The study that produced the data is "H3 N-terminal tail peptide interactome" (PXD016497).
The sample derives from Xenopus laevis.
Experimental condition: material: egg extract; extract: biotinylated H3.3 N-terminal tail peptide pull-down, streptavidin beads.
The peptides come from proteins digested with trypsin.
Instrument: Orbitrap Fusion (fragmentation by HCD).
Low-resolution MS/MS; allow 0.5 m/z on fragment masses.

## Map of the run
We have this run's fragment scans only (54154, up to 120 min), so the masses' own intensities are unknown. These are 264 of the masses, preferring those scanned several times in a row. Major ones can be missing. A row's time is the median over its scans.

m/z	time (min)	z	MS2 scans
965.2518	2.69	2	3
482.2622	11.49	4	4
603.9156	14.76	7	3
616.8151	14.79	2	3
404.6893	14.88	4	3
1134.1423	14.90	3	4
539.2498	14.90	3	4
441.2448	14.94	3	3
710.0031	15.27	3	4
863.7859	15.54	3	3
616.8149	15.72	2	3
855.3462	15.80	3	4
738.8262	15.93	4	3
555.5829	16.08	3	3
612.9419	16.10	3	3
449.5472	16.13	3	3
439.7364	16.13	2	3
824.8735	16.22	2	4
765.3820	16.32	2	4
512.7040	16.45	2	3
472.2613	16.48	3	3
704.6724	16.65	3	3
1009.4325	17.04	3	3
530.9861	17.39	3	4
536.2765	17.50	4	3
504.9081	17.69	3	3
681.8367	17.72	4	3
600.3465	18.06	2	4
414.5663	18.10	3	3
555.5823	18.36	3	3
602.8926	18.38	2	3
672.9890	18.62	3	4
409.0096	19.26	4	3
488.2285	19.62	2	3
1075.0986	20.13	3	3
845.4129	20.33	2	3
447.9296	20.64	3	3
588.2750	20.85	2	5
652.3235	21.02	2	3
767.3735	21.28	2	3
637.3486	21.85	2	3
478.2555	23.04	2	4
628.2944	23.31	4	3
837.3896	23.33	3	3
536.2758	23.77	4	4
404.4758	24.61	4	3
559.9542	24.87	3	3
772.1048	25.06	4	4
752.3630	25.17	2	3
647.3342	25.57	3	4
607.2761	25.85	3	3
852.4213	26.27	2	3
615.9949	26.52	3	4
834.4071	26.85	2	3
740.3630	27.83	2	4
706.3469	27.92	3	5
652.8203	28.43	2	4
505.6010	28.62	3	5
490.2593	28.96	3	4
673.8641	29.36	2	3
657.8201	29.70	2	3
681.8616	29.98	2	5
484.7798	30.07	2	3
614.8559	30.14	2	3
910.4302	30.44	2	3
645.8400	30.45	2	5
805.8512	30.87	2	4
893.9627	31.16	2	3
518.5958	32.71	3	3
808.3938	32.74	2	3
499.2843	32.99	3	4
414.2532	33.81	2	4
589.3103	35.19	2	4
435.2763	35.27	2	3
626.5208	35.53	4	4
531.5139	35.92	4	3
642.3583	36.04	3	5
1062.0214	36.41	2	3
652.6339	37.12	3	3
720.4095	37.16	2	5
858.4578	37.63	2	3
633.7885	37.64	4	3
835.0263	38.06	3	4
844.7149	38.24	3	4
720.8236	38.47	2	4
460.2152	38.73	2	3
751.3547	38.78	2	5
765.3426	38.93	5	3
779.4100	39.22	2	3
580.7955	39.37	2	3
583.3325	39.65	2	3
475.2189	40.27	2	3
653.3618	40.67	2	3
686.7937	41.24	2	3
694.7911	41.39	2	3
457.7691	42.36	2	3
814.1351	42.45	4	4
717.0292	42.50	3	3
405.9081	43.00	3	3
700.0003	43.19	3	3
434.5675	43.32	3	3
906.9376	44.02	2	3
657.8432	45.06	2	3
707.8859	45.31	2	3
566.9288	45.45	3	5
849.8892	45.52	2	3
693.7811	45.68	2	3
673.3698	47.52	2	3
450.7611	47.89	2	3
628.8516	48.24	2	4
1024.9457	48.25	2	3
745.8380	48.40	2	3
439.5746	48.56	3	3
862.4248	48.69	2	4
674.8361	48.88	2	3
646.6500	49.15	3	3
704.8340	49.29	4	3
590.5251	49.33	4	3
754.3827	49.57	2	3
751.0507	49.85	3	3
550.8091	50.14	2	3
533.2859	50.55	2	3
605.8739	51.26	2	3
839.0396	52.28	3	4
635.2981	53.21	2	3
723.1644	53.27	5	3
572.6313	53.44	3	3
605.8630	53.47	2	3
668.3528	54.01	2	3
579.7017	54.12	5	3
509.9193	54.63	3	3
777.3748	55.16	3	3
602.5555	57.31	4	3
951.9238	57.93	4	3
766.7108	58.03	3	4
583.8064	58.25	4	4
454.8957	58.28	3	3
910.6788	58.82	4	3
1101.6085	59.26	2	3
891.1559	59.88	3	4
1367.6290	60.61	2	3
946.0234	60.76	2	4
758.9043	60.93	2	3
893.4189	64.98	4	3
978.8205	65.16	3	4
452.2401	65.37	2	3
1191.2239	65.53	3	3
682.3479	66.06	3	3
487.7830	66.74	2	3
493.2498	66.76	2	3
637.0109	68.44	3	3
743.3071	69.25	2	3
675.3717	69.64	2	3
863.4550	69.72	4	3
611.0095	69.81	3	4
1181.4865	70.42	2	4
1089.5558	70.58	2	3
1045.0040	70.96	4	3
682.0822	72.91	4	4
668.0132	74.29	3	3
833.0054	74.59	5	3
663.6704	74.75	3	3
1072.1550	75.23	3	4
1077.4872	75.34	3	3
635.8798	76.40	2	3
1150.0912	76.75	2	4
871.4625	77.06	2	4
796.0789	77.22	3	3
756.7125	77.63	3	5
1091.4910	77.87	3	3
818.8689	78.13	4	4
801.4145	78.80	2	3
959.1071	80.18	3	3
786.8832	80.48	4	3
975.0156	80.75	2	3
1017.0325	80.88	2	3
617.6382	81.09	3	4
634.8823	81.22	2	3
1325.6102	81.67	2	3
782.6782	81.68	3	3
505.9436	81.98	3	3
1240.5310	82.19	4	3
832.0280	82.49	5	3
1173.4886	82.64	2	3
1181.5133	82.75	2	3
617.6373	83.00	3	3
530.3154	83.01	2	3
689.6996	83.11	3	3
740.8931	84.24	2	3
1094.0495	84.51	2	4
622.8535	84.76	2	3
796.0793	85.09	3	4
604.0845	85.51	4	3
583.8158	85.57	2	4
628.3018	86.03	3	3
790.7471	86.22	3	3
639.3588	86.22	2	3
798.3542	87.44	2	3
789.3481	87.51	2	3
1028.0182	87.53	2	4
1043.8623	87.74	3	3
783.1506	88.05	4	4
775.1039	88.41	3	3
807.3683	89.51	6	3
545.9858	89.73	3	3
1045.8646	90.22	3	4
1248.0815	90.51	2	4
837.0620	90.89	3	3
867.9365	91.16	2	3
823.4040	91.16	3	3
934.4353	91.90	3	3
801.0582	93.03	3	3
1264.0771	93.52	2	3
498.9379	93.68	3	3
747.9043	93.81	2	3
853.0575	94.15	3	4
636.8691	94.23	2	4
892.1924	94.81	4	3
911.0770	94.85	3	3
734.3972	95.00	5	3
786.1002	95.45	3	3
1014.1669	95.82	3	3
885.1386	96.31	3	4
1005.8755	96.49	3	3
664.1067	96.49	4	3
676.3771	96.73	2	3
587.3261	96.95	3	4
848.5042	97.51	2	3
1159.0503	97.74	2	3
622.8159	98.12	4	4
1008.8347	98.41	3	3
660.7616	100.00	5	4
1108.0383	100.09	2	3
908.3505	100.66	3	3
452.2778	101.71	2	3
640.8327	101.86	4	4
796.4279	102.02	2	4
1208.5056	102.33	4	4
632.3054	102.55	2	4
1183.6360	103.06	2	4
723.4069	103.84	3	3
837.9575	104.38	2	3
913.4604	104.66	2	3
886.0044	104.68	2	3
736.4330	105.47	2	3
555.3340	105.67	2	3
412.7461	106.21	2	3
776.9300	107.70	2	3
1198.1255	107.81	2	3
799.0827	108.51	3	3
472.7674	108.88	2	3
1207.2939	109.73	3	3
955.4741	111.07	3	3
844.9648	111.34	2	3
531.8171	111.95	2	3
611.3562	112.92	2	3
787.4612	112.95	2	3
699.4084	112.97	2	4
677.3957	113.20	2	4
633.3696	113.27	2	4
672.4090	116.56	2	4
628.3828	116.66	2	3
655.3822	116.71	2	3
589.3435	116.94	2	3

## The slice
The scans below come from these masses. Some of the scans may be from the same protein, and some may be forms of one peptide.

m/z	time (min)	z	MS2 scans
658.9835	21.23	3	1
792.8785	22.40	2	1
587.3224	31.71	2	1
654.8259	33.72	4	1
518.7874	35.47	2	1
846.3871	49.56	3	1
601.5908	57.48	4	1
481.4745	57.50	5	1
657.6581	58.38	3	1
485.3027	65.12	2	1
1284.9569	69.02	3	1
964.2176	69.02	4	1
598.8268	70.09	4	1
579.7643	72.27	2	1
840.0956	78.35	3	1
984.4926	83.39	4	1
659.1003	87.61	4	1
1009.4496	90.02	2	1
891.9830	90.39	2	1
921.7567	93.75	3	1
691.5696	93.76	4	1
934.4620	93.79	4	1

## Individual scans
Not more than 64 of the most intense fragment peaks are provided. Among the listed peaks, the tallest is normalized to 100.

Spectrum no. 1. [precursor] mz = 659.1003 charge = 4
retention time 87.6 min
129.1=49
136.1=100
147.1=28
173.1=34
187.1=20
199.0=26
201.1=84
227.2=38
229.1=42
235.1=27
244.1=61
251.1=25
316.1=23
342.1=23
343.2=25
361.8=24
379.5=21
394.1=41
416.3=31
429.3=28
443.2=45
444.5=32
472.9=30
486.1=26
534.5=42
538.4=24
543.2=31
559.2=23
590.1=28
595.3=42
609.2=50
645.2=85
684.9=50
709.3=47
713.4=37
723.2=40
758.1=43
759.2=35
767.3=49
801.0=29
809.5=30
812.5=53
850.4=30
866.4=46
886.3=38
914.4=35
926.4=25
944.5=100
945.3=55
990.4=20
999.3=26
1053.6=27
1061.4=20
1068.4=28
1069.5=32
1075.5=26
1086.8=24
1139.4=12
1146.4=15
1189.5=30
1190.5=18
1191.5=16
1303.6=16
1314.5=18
Best hit: QTIPHYYLSIDINMGEITQLRK (99%)
Peak assignments: 129.1 -> y1-H2O, 136.1 -> imm Y, 147.1 -> y1, 343.2 -> b3, 416.3 -> y3, 538.4 -> y9++, 559.2 -> b5-H2O, 595.3 -> y10++, 645.2 -> y5, 709.3 -> y12++, 723.2 -> b12++ or b6-NH3, 758.1 -> y6, 809.5 -> y14++, 866.4 -> y15++, 926.4 -> y8-H2O, 944.5 -> y8, 945.3 -> y8 isotope, 999.3 -> b8-NH3, 1075.5 -> y9, 1146.4 -> y19++, 1189.5 -> y10, 1190.5 -> y10 isotope

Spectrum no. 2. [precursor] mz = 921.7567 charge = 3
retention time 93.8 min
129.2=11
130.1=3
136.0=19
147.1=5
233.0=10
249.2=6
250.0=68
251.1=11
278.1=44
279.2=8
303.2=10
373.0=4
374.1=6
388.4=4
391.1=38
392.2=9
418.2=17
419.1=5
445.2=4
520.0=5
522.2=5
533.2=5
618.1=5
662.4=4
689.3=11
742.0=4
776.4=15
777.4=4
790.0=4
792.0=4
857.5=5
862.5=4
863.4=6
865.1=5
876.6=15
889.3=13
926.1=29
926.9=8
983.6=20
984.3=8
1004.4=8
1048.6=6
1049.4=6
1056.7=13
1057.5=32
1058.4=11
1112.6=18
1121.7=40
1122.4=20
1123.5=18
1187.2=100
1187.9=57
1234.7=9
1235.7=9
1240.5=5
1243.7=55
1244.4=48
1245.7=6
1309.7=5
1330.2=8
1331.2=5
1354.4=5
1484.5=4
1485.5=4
Best hit: NYIMEFDVGREFEEDLSGVDDRK (99%)
Peak assignments: 136.0 -> imm Y, 147.1 -> y1, 250.0 -> a2, 278.1 -> b2, 303.2 -> y2, 374.1 -> b3-NH3, 391.1 -> b3, 392.2 -> b3 isotope, 418.2 -> y3, 419.1 -> y3 isotope, 445.2 -> y8++, 522.2 -> b4, 533.2 -> y4, 689.3 -> y6, 776.4 -> y7, 777.4 -> y7 isotope, 876.6 -> y15++, 889.3 -> y8, 926.1 -> y16++, 983.6 -> y17++, 1004.4 -> y9, 1056.7 -> y18++, 1112.6 -> y19-H2O++, 1121.7 -> y19++, 1187.2 -> y20++, 1234.7 -> y21-H2O++, 1243.7 -> y21++

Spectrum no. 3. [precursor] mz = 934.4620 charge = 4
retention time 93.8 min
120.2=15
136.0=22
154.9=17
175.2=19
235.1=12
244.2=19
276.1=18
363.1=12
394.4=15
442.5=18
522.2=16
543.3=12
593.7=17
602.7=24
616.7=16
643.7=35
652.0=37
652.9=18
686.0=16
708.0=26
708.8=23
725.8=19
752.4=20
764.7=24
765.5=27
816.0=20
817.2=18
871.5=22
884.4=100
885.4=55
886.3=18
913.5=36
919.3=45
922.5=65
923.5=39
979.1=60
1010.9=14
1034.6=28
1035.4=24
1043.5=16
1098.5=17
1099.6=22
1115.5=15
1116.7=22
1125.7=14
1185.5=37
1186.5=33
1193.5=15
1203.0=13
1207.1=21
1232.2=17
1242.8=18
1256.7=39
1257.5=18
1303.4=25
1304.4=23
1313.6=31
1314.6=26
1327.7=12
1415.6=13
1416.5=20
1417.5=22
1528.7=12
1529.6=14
Best hit: GPFTTDSHQNFALSFQLTDVNTGASLTPHQTFVR (99%)
Peak assignments: 154.9 -> b2, 394.4 -> y6++, 522.2 -> y4, 543.3 -> b10++, 616.7 -> b11++, 652.0 -> b12++, 708.0 -> y13++, 752.4 -> b14++, 884.4 -> y7, 885.4 -> y7 isotope, 913.5 -> y17-H2O++, 922.5 -> y17++, 979.1 -> y18++, 1043.5 -> y19++, 1098.5 -> y9, 1116.7 -> y20++, 1185.5 -> y10, 1186.5 -> y10 isotope, 1256.7 -> y11, 1257.5 -> y11 isotope, 1303.4 -> b12, 1304.4 -> b12 isotope, 1313.6 -> y12, 1314.6 -> y12 isotope, 1416.5 -> b13, 1528.7 -> y14, 1529.6 -> y14 isotope

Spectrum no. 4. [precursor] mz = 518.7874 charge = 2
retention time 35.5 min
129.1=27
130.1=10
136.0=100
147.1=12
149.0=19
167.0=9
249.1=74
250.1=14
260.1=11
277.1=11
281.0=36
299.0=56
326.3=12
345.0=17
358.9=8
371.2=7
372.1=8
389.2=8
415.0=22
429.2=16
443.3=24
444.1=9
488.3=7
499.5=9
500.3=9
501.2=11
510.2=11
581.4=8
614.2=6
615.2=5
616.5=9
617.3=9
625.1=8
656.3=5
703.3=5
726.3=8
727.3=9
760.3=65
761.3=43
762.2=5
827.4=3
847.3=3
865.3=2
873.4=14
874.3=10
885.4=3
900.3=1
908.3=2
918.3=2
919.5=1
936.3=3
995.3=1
Best hit: YLGSQVELK (99%)
Peak assignments: 129.1 -> y1-H2O, 147.1 -> y1, 249.1 -> a2, 260.1 -> y2, 277.1 -> b2, 371.2 -> y3-H2O, 389.2 -> y3, 488.3 -> y4, 616.5 -> y5, 703.3 -> y6, 760.3 -> y7, 873.4 -> y8 or b8-NH3

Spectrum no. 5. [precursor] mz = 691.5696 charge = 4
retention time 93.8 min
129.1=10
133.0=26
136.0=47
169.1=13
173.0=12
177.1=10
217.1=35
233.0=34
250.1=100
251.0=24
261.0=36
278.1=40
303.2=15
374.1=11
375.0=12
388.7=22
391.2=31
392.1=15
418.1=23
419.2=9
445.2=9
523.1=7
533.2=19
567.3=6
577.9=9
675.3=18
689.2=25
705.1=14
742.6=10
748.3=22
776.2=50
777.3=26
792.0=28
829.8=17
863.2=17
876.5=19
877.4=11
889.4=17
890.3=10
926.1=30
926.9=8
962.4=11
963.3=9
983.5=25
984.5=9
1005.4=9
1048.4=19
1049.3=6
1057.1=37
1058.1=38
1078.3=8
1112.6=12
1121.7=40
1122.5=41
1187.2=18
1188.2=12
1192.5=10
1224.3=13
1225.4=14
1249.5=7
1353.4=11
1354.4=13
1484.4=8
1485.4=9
Same neutral mass as scan 2, at another charge and at about the same time. Recurring here: that scan's y8, y8++, y15++, y16++, y17++, y18++, y19++ and y20++.
Best hit: NYIMEFDVGREFEEDLSGVDDRK (99%)
Peak assignments: 129.1 -> y1-H2O, 136.0 -> imm Y, 250.1 -> a2, 261.0 -> b2-NH3, 278.1 -> b2, 303.2 -> y2, 374.1 -> b3-NH3, 388.7 -> y7++, 391.2 -> b3, 418.1 -> y3, 419.2 -> y3 isotope, 445.2 -> y8++, 533.2 -> y4, 567.3 -> y10++, 689.2 -> y6, 705.1 -> y18+++ or y12++, 748.3 -> y19+++, 776.2 -> y7, 777.3 -> y7 isotope, 876.5 -> y15++, 889.4 -> y8, 890.3 -> y8 isotope, 926.1 -> y16++, 983.5 -> y17++, 1057.1 -> y18++, 1112.6 -> y19-H2O++, 1121.7 -> y19++, 1187.2 -> y20++, 1225.4 -> b10, 1354.4 -> b11

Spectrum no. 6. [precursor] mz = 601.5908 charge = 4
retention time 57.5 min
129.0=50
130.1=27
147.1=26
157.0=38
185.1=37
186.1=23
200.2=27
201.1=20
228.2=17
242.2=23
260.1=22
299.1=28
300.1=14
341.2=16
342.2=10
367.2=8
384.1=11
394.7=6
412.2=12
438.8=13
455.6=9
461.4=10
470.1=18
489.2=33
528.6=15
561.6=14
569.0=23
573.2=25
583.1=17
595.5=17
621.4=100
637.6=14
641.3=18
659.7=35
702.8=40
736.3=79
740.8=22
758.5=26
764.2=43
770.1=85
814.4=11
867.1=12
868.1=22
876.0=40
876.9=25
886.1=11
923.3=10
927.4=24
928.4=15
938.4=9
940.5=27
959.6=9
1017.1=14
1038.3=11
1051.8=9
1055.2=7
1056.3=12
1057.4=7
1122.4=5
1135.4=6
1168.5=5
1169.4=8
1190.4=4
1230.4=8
Best hit: IANLLKPDKEIIQNGDHMIIK (99%)
Peak assignments: 129.0 -> y1-H2O, 147.1 -> y1, 157.0 -> a2, 185.1 -> b2, 260.1 -> y2, 299.1 -> b3, 412.2 -> b4, 561.6 -> b10++, 641.3 -> y5 or y11++, 702.8 -> y18+++, 764.2 -> y20+++, 770.1 -> y13++, 867.1 -> y15-H2O++, 876.0 -> y15++, 927.4 -> y8, 928.4 -> y8 isotope, 940.5 -> y16++, 1122.4 -> b10, 1168.5 -> y10

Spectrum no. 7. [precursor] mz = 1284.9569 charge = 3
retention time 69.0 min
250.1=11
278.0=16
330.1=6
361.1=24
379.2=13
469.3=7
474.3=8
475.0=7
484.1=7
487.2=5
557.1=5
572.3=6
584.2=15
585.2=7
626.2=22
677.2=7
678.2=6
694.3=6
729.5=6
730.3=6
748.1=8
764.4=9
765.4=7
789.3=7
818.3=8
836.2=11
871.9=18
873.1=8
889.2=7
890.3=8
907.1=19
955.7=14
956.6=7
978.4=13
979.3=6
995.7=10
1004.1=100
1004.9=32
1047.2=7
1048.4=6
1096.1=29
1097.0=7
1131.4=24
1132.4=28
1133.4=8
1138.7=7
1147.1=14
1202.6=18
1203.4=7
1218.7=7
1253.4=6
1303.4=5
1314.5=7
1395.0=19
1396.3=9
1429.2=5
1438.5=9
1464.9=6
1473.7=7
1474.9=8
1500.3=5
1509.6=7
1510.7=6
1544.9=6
Best hit: NYTLDSAAAASPSVAAATPSPPPQSAVQAPGSTYPNHMK (99%)
Peak assignments: 250.1 -> a2, 278.0 -> b2 or y2, 361.1 -> b3-H2O, 379.2 -> b3, 626.2 -> y5, 677.2 -> b6-NH3, 694.3 -> b6, 748.1 -> b7-NH3, 789.3 -> y6, 818.3 -> b8-H2O, 836.2 -> b8, 889.2 -> b9-H2O, 890.3 -> y7, 907.1 -> y17++, 978.4 -> b10, 979.3 -> b10 isotope, 1004.1 -> y19++, 1096.1 -> y21++, 1131.4 -> y10, 1202.6 -> y11, 1203.4 -> y11 isotope, 1395.0 -> y28++, 1429.2 -> y29-H2O++, 1438.5 -> b31++ or y29++, 1500.3 -> y31-H2O++, 1509.6 -> y31++, 1544.9 -> y32++

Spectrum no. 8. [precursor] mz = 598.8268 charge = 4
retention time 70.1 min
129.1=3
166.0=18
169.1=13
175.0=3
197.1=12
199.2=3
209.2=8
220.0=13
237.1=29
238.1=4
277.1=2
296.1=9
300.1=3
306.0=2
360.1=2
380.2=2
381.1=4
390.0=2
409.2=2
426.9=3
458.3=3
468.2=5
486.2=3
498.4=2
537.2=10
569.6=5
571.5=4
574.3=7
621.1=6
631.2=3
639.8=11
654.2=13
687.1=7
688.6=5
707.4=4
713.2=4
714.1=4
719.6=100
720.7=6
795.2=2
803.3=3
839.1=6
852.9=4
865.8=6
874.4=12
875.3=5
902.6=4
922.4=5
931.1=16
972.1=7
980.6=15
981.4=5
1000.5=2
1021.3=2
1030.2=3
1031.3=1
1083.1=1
Best hit: VHPVVLAAIVDSFERRNEGAGR (99%)
Peak assignments: 175.0 -> y1, 209.2 -> a2, 237.1 -> b2, 360.1 -> y4, 380.2 -> y7++, 458.3 -> y8++, 639.8 -> y11++, 654.2 -> y18+++, 719.6 -> y20+++, 839.1 -> y15++, 874.4 -> y16++, 931.1 -> y17++, 980.6 -> y18++, 1030.2 -> y19++

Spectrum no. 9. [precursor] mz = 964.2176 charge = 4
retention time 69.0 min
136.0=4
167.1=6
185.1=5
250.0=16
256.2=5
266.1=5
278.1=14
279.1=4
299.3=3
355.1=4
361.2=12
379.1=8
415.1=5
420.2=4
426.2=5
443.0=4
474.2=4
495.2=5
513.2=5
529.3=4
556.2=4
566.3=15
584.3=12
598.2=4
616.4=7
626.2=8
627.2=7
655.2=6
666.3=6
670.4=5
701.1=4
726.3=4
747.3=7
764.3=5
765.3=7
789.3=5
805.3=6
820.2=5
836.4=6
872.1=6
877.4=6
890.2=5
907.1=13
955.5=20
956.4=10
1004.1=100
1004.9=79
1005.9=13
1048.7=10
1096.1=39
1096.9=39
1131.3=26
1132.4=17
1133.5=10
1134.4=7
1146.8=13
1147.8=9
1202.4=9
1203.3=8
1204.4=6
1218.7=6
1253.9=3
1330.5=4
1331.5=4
Best hit: NYTLDSAAAASPSVAAATPSPPPQSAVQAPGSTYPNHMK at M+1 (90%)
Peak assignments: 136.0 -> imm Y, 250.0 -> a2, 278.1 -> y2 or b2, 361.2 -> b3-H2O, 379.1 -> b3, 415.1 -> y3, 474.2 -> b4-H2O, 529.3 -> y4, 566.3 -> y10++, 626.2 -> y5, 747.3 -> b7-H2O, 765.3 -> b7, 789.3 -> y6, 836.4 -> b8, 907.1 -> y17++ or b9, 955.5 -> y18++, 1004.1 -> y19++, 1096.1 -> y21++, 1131.3 -> y10, 1132.4 -> y10 isotope, 1146.8 -> y22++, 1202.4 -> y11, 1203.3 -> y11 isotope, 1331.5 -> b14-NH3

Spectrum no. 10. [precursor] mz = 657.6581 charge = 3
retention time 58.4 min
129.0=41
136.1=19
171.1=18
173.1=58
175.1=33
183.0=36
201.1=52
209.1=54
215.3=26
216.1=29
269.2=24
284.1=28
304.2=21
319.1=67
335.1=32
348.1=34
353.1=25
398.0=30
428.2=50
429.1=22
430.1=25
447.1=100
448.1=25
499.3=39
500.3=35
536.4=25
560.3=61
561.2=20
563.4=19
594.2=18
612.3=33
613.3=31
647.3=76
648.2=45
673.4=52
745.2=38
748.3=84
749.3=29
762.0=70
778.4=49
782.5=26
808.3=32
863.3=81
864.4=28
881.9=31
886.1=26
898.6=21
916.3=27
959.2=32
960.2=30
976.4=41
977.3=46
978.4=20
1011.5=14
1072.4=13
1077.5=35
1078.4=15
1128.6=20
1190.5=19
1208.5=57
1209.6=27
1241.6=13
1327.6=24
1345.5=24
Best hit: EATNPIHMTLDTSLQGSR (99%)
Peak assignments: 173.1 -> a2, 175.1 -> y1, 183.0 -> b2-H2O, 201.1 -> b2, 319.1 -> y3, 398.0 -> b4-H2O, 430.1 -> y4-NH3, 447.1 -> y4, 448.1 -> y4 isotope, 560.3 -> y5, 561.2 -> y5 isotope, 612.3 -> b11++, 647.3 -> y6, 673.4 -> y12++, 745.2 -> b7-H2O, 748.3 -> y7, 749.3 -> y7 isotope, 778.4 -> y14++, 863.3 -> y8, 864.4 -> y8 isotope, 886.1 -> y16++, 898.6 -> b17++, 976.4 -> y9, 1077.5 -> y10, 1078.4 -> y10 isotope, 1190.5 -> y11-H2O, 1208.5 -> y11, 1209.6 -> y11 isotope, 1345.5 -> y12

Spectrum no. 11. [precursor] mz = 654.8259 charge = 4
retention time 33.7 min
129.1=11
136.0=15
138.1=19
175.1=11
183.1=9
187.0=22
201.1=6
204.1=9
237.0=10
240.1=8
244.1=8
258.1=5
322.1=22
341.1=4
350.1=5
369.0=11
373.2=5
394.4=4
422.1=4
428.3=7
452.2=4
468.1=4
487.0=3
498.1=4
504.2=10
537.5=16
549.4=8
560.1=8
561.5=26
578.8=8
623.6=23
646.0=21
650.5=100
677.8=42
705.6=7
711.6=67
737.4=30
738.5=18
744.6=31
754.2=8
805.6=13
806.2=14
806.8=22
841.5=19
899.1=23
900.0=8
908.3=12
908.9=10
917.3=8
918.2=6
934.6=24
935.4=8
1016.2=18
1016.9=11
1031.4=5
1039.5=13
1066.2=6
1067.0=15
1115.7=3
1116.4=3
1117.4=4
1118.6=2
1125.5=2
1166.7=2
Best hit: QAGEVTYADAHKERPNEGVIEFR (90%)
Peak assignments: 136.0 -> imm Y, 175.1 -> y1, 183.1 -> b2-NH3, 240.1 -> b3-NH3, 322.1 -> y2, 561.5 -> y14+++, 623.6 -> y16+++, 650.5 -> parent-H2O++++, 677.8 -> y17+++, 711.6 -> y18+++, 737.4 -> y12++, 744.6 -> y19+++, 806.2 -> y13++, 841.5 -> y14++, 899.1 -> y15++, 917.3 -> b9-H2O, 934.6 -> y16++, 1016.2 -> y17++, 1067.0 -> y18++, 1116.4 -> y19++, 1125.5 -> b11-H2O

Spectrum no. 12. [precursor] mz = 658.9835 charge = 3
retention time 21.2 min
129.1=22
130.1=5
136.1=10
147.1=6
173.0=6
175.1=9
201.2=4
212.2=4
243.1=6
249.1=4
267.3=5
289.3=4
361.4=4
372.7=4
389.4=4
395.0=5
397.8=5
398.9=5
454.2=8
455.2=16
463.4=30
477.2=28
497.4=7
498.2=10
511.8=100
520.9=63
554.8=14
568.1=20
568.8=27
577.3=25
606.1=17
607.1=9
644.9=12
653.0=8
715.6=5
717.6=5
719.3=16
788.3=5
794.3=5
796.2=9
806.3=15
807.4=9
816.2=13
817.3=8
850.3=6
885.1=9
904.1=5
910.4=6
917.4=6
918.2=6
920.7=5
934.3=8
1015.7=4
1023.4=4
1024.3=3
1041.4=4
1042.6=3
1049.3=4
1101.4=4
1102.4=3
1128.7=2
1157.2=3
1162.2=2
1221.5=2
Best hit: QTKPNEDLDQSINSTER (98%)
Peak assignments: 175.1 -> y1, 455.2 -> b4, 520.9 -> b9++, 606.1 -> y5, 607.1 -> y5 isotope, 653.0 -> parent-H2O+++, 719.3 -> y6, 788.3 -> y7-H2O, 796.2 -> b7-NH3, 806.3 -> y7, 807.4 -> y7 isotope, 917.4 -> y8-NH3, 934.3 -> y8, 1023.4 -> b9-H2O, 1041.4 -> b9, 1042.6 -> b9 isotope, 1049.3 -> y9

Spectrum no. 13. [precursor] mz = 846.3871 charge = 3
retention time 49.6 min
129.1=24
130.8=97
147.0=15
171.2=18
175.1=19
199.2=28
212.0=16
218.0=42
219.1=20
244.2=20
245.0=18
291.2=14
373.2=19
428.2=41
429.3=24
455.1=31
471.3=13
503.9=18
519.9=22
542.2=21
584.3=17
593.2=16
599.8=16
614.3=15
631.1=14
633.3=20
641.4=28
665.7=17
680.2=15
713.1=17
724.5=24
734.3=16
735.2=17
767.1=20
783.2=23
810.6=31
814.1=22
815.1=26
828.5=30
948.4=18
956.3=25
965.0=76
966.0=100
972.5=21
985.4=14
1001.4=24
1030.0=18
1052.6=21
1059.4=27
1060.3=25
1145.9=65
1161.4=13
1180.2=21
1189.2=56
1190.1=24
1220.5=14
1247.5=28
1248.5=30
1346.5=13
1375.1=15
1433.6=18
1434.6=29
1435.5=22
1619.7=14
Best hit: unidentified

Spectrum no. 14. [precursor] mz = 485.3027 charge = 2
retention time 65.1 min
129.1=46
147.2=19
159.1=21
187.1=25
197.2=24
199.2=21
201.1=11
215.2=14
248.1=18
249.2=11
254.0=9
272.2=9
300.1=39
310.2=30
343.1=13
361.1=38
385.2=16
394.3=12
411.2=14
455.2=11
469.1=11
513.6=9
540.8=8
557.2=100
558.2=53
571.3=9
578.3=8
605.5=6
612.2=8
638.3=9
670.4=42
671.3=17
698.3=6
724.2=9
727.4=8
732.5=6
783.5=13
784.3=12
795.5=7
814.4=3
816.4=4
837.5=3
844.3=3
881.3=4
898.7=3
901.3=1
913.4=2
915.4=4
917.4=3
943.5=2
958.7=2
Best hit: ADIIPVLTK (99%)
Peak assignments: 129.1 -> y1-H2O, 147.2 -> y1, 159.1 -> a2, 187.1 -> b2, 248.1 -> y2, 272.2 -> a3, 300.1 -> b3, 343.1 -> y3-H2O, 361.1 -> y3, 557.2 -> y5, 670.4 -> y6, 671.3 -> y6 isotope, 783.5 -> y7, 795.5 -> a8, 898.7 -> y8

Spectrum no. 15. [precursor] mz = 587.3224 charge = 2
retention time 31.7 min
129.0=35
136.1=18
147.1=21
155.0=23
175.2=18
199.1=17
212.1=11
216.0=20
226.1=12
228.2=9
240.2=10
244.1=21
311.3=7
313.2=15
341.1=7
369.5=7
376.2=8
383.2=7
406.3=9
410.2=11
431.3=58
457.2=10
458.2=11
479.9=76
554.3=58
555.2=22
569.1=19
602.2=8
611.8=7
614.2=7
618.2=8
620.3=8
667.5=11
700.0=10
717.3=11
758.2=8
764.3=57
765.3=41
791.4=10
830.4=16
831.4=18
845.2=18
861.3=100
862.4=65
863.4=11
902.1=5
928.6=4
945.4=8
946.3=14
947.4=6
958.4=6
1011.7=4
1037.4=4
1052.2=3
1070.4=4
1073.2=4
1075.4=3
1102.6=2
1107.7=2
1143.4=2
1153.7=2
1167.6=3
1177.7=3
Best hit: TGGPPPLPGQPR (99%)
Peak assignments: 175.2 -> y1, 216.0 -> b3, 313.2 -> b4, 383.2 -> y3-NH3, 410.2 -> b5, 431.3 -> y8++, 457.2 -> y4, 479.9 -> y9++, 554.3 -> y5, 555.2 -> y5 isotope, 602.2 -> b7-H2O, 620.3 -> b7, 667.5 -> y6, 717.3 -> b8, 764.3 -> y7, 861.3 -> y8, 862.4 -> y8 isotope, 958.4 -> y9

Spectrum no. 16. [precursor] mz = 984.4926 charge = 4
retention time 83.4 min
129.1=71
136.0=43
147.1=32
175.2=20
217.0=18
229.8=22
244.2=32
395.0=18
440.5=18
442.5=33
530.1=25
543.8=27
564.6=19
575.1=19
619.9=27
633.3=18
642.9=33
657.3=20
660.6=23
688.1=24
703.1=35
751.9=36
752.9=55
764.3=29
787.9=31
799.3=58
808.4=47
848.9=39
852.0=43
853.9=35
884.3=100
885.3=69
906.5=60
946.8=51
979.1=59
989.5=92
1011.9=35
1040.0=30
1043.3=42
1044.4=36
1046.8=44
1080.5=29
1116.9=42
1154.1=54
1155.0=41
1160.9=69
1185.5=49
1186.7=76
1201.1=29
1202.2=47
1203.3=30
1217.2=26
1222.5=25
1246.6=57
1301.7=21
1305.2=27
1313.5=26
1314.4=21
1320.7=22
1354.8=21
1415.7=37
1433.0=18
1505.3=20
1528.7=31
Best hit: AKGPFTTDSHQNFALSFQLTDVNTGASLTPHQTFVR at M+1 (80%) or AKGPFTTDSHQNFALSFQ[Deamidated]LTDVNTGASLTPHQTFVR (5%) or other (15%)
Peak assignments for the first candidate: 129.1 -> b3++, 175.2 -> y1, 633.3 -> y5-NH3, 642.9 -> b12++, 657.3 -> y12++, 751.9 -> b14++, 808.4 -> b15++, 852.0 -> b16++, 884.3 -> y7, 885.3 -> y7 isotope, 979.1 -> y18++, 989.5 -> b18++, 1043.3 -> y19++, 1080.5 -> y9-H2O, 1116.9 -> y20++, 1154.1 -> b21++, 1185.5 -> y10, 1313.5 -> y12, 1314.4 -> y12 isotope, 1528.7 -> y14

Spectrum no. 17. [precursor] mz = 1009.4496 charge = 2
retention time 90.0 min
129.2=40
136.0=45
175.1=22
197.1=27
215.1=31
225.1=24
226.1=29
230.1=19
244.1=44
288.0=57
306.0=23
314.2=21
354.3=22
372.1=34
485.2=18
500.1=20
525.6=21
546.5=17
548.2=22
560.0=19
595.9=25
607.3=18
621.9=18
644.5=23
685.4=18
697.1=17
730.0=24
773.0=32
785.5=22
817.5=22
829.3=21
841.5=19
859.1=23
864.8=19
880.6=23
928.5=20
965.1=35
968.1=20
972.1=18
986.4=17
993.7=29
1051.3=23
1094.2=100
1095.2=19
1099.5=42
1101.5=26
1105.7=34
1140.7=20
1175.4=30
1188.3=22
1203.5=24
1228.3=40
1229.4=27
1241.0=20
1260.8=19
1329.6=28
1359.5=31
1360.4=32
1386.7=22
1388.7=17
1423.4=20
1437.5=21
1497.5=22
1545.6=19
Best hit: GWTQWMEGDELHLEMR (98%)
Peak assignments: 175.1 -> y1, 226.1 -> b2-H2O, 244.1 -> b2, 288.0 -> y2-H2O, 306.0 -> y2, 548.2 -> y4, 685.4 -> y5, 1099.5 -> y9, 1203.5 -> b10-NH3, 1228.3 -> y10, 1229.4 -> y10 isotope, 1359.5 -> y11, 1360.4 -> y11 isotope, 1545.6 -> y12

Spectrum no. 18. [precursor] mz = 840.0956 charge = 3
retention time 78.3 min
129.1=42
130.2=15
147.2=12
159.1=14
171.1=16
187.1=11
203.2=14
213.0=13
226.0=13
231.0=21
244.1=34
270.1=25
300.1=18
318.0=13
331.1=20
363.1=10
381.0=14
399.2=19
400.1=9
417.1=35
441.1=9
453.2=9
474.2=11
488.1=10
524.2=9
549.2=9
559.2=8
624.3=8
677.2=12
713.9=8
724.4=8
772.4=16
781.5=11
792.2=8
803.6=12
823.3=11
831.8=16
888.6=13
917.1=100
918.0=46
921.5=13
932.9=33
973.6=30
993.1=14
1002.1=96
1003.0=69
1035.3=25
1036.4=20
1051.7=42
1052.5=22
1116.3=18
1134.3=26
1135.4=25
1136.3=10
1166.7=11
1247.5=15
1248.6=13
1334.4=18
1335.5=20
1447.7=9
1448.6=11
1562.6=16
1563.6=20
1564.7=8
Best hit: VSTEVGIGNVDLSIVDKDQSMSPK (99%)
Peak assignments: 129.1 -> y1-H2O, 147.2 -> y1, 187.1 -> b2, 226.0 -> y2-H2O, 244.1 -> y2, 270.1 -> b3-H2O, 331.1 -> y3, 399.2 -> b4-H2O, 417.1 -> b4, 488.1 -> a5, 549.2 -> y5, 624.3 -> y11++, 677.2 -> y6, 724.4 -> y13++, 781.5 -> y14++, 792.2 -> y7, 831.8 -> y15++, 888.6 -> y16++, 917.1 -> y17++, 921.5 -> b18++, 973.6 -> y18++, 993.1 -> y19-H2O++, 1002.1 -> y19++, 1035.3 -> y9, 1036.4 -> y9 isotope, 1051.7 -> y20++, 1116.3 -> y21++ or y10-H2O, 1134.3 -> y10, 1166.7 -> y22++, 1247.5 -> y11, 1248.6 -> y11 isotope, 1334.4 -> y12, 1447.7 -> y13, 1562.6 -> y14

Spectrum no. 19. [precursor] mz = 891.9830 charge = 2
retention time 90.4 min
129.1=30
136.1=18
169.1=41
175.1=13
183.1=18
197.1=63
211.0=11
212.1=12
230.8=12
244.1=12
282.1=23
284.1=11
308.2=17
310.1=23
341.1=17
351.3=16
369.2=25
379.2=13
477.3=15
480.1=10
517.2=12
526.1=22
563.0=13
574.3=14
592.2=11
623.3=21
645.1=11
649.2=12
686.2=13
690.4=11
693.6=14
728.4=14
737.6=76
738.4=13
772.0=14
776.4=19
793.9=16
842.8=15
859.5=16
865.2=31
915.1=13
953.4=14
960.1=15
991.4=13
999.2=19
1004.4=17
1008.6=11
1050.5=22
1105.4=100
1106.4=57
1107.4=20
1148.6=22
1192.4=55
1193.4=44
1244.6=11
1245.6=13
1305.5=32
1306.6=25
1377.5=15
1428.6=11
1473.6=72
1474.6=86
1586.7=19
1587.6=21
Best hit: VPLPALSPTMQMGTIAR (99%)
Peak assignments: 169.1 -> a2, 175.1 -> y1, 197.1 -> b2, 282.1 -> a3, 310.1 -> b3, 341.1 -> y3-H2O, 379.2 -> a4, 517.2 -> y5, 737.6 -> y14++, 776.4 -> y7, 793.9 -> y15++, 991.4 -> y9-NH3, 1008.6 -> y9, 1105.4 -> y10, 1106.4 -> y10 isotope, 1192.4 -> y11, 1193.4 -> y11 isotope, 1305.5 -> y12, 1473.6 -> y14, 1586.7 -> y15, 1587.6 -> y15 isotope

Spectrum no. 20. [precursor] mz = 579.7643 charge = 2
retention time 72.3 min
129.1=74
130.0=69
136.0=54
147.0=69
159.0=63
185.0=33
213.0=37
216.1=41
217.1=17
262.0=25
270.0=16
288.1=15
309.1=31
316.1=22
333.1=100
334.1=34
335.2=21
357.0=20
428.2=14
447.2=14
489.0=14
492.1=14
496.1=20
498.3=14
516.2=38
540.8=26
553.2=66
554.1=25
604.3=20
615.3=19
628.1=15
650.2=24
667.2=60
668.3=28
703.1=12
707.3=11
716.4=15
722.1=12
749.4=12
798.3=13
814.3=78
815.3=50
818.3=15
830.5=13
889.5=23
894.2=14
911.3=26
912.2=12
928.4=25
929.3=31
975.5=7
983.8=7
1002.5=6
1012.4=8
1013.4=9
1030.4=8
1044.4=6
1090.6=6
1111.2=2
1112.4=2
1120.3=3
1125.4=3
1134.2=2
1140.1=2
Best hit: [Acetyl]-STNFNGYWK (99%)
Peak assignments: 129.1 -> y1-H2O, 136.0 -> imm Y, 147.0 -> y1, 159.0 -> imm W, 213.0 -> b2-H2O, 316.1 -> y2-NH3, 333.1 -> y2, 492.1 -> b4, 496.1 -> y3, 553.2 -> y4, 554.1 -> y4 isotope, 667.2 -> y5, 668.3 -> y5 isotope, 798.3 -> a7, 814.3 -> y6, 815.3 -> y6 isotope, 928.4 -> y7, 1012.4 -> b8

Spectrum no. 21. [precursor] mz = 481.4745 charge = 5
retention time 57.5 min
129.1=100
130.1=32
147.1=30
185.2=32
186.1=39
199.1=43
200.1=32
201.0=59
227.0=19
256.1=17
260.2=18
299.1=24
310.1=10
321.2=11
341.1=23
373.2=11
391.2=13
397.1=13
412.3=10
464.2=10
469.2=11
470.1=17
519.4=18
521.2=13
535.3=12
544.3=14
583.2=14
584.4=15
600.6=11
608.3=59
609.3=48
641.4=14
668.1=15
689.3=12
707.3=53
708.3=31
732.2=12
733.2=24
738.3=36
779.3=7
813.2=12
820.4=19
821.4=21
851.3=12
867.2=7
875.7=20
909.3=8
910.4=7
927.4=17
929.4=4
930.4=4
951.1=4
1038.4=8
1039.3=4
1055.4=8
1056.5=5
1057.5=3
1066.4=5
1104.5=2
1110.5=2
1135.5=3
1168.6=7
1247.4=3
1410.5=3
The same neutral mass as scan 6, at another charge and at about the same time. Recurring here: that scan's b2, b3, b4, y1, y2, y8 and y10.
Best hit: IANLLKPDKEIIQNGDHMIIK (99%)
Peak assignments: 129.1 -> y1-H2O, 147.1 -> y1, 185.2 -> b2, 260.2 -> y2, 299.1 -> b3, 321.2 -> y5++, 373.2 -> y3, 412.3 -> b4, 464.2 -> y8++, 641.4 -> y5, 927.4 -> y8, 1055.4 -> y9, 1056.5 -> y9 isotope, 1110.5 -> y19++, 1168.6 -> y10

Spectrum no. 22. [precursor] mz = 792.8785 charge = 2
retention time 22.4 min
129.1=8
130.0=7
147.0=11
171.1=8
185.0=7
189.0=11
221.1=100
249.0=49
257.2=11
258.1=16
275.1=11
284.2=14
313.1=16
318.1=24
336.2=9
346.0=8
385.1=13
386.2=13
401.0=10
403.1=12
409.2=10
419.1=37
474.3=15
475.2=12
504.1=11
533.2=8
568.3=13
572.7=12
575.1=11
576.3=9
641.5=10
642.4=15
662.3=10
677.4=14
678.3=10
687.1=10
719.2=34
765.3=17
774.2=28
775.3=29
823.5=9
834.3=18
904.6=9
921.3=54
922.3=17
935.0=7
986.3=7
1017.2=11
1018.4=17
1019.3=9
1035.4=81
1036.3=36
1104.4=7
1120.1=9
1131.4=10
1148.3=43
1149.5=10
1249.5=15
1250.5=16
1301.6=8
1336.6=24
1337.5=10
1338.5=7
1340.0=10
Best hit: TFSTLNSDGSTAQQK (99%)
Peak assignments: 147.0 -> y1, 221.1 -> a2, 249.0 -> b2, 258.1 -> y2-NH3, 275.1 -> y2, 318.1 -> b3-H2O, 336.2 -> b3, 385.1 -> y3-H2O, 386.2 -> y3-NH3, 403.1 -> y3, 419.1 -> b4-H2O, 474.3 -> y4, 533.2 -> b5-NH3, 575.1 -> y5, 662.3 -> y6, 719.2 -> y7, 834.3 -> y8, 921.3 -> y9, 922.3 -> y9 isotope, 1018.4 -> y10-NH3, 1019.3 -> y10-NH3 isotope, 1035.4 -> y10, 1036.3 -> y10 isotope, 1148.3 -> y11, 1149.5 -> y11 isotope, 1249.5 -> y12, 1336.6 -> y13, 1337.5 -> y13 isotope

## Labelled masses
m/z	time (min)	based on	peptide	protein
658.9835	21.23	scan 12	QTKPNEDLDQSINSTER	ylpm1.L
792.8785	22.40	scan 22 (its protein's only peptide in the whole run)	TFSTLNSDGSTAQQK	spag5.L (rests on one peptide)
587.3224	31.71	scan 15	TGGPPPLPGQPR	ylpm1.L
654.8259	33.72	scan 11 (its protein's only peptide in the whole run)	QAGEVTYADAHKERPNEGVIEFR	srsf6.L (rests on one peptide)
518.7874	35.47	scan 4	YLGSQVELK	rpn2.S
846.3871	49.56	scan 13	unlabelled	-
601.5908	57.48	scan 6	IANLLKPDKEIIQNGDHMIIK	Cytosolic fatty-acid binding proteins domain-containing protein (A0A974CYF3)
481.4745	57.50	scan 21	IANLLKPDKEIIQNGDHMIIK	Cytosolic fatty-acid binding proteins domain-containing protein (A0A974CYF3)
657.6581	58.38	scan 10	EATNPIHMTLDTSLQGSR	EIF3F
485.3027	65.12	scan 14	ADIIPVLTK	ylpm1.L
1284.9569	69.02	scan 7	NYTLDSAAAASPSVAAATPSPPPQSAVQAPGSTYPNHMK	dlat.L
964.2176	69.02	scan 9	NYTLDSAAAASPSVAAATPSPPPQSAVQAPGSTYPNHMK at M+1	dlat.L
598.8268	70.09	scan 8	VHPVVLAAIVDSFERRNEGAGR	EIF3F
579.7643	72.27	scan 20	[Acetyl]-STNFNGYWK	Cytosolic fatty-acid binding proteins domain-containing protein (A0A974CYF3)
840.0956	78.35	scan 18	VSTEVGIGNVDLSIVDKDQSMSPK	a variant or close relative of rpn2.S
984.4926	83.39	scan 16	AKGPFTTDSHQNFALSFQLTDVNTGASLTPHQTFVR at M+1 (uncertain)	rpn2.S
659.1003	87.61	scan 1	QTIPHYYLSIDINMGEITQLRK	dlat.L
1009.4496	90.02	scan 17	GWTQWMEGDELHLEMR	Cytosolic fatty-acid binding proteins domain-containing protein (A0A974CYF3)
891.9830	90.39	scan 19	VPLPALSPTMQMGTIAR	dlat.L
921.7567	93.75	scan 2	NYIMEFDVGREFEEDLSGVDDRK	Cytosolic fatty-acid binding proteins domain-containing protein (A0A974CYF3)
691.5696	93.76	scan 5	NYIMEFDVGREFEEDLSGVDDRK	Cytosolic fatty-acid binding proteins domain-containing protein (A0A974CYF3)
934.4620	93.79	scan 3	GPFTTDSHQNFALSFQLTDVNTGASLTPHQTFVR	rpn2.S

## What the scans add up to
- Scans 1, 7, 9 and 19: 3 peptides of Acetyltransferase component of pyruvate dehydrogenase complex (dlat.L, A0AUS4). These scans cover residues 75-91, 159-197 and 421-442 of its 628 residues.
- Scans 2, 5, 6, 17, 20 and 21: 4 peptides of Cytosolic fatty-acid binding proteins domain-containing protein (XELAEV_18027898mg, A0A974CYF3). These scans cover residues 32-40, 63-83, 90-112 and 136-151 of its 166 residues.
- Scans 3, 4, 16 and 18: 4 peptides of Dolichyl-diphosphooligosaccharide--protein glycosyltransferase subunit 2 (rpn2.S, A0A8J0TXB6) or of its close relatives.
- Scans 8 and 10: 2 peptides of Eukaryotic translation initiation factor 3 subunit F (EIF3F, A0A248RGK4). These scans cover residues 22-43 and 121-138 of its 308 residues.
- Scans 12, 14 and 15: 3 peptides of YLP motif-containing protein 1 (ylpm1.L, A0A1L8F978). These scans cover residues 619-635, 1200-1208 and 1365-1376 of its 2701 residues.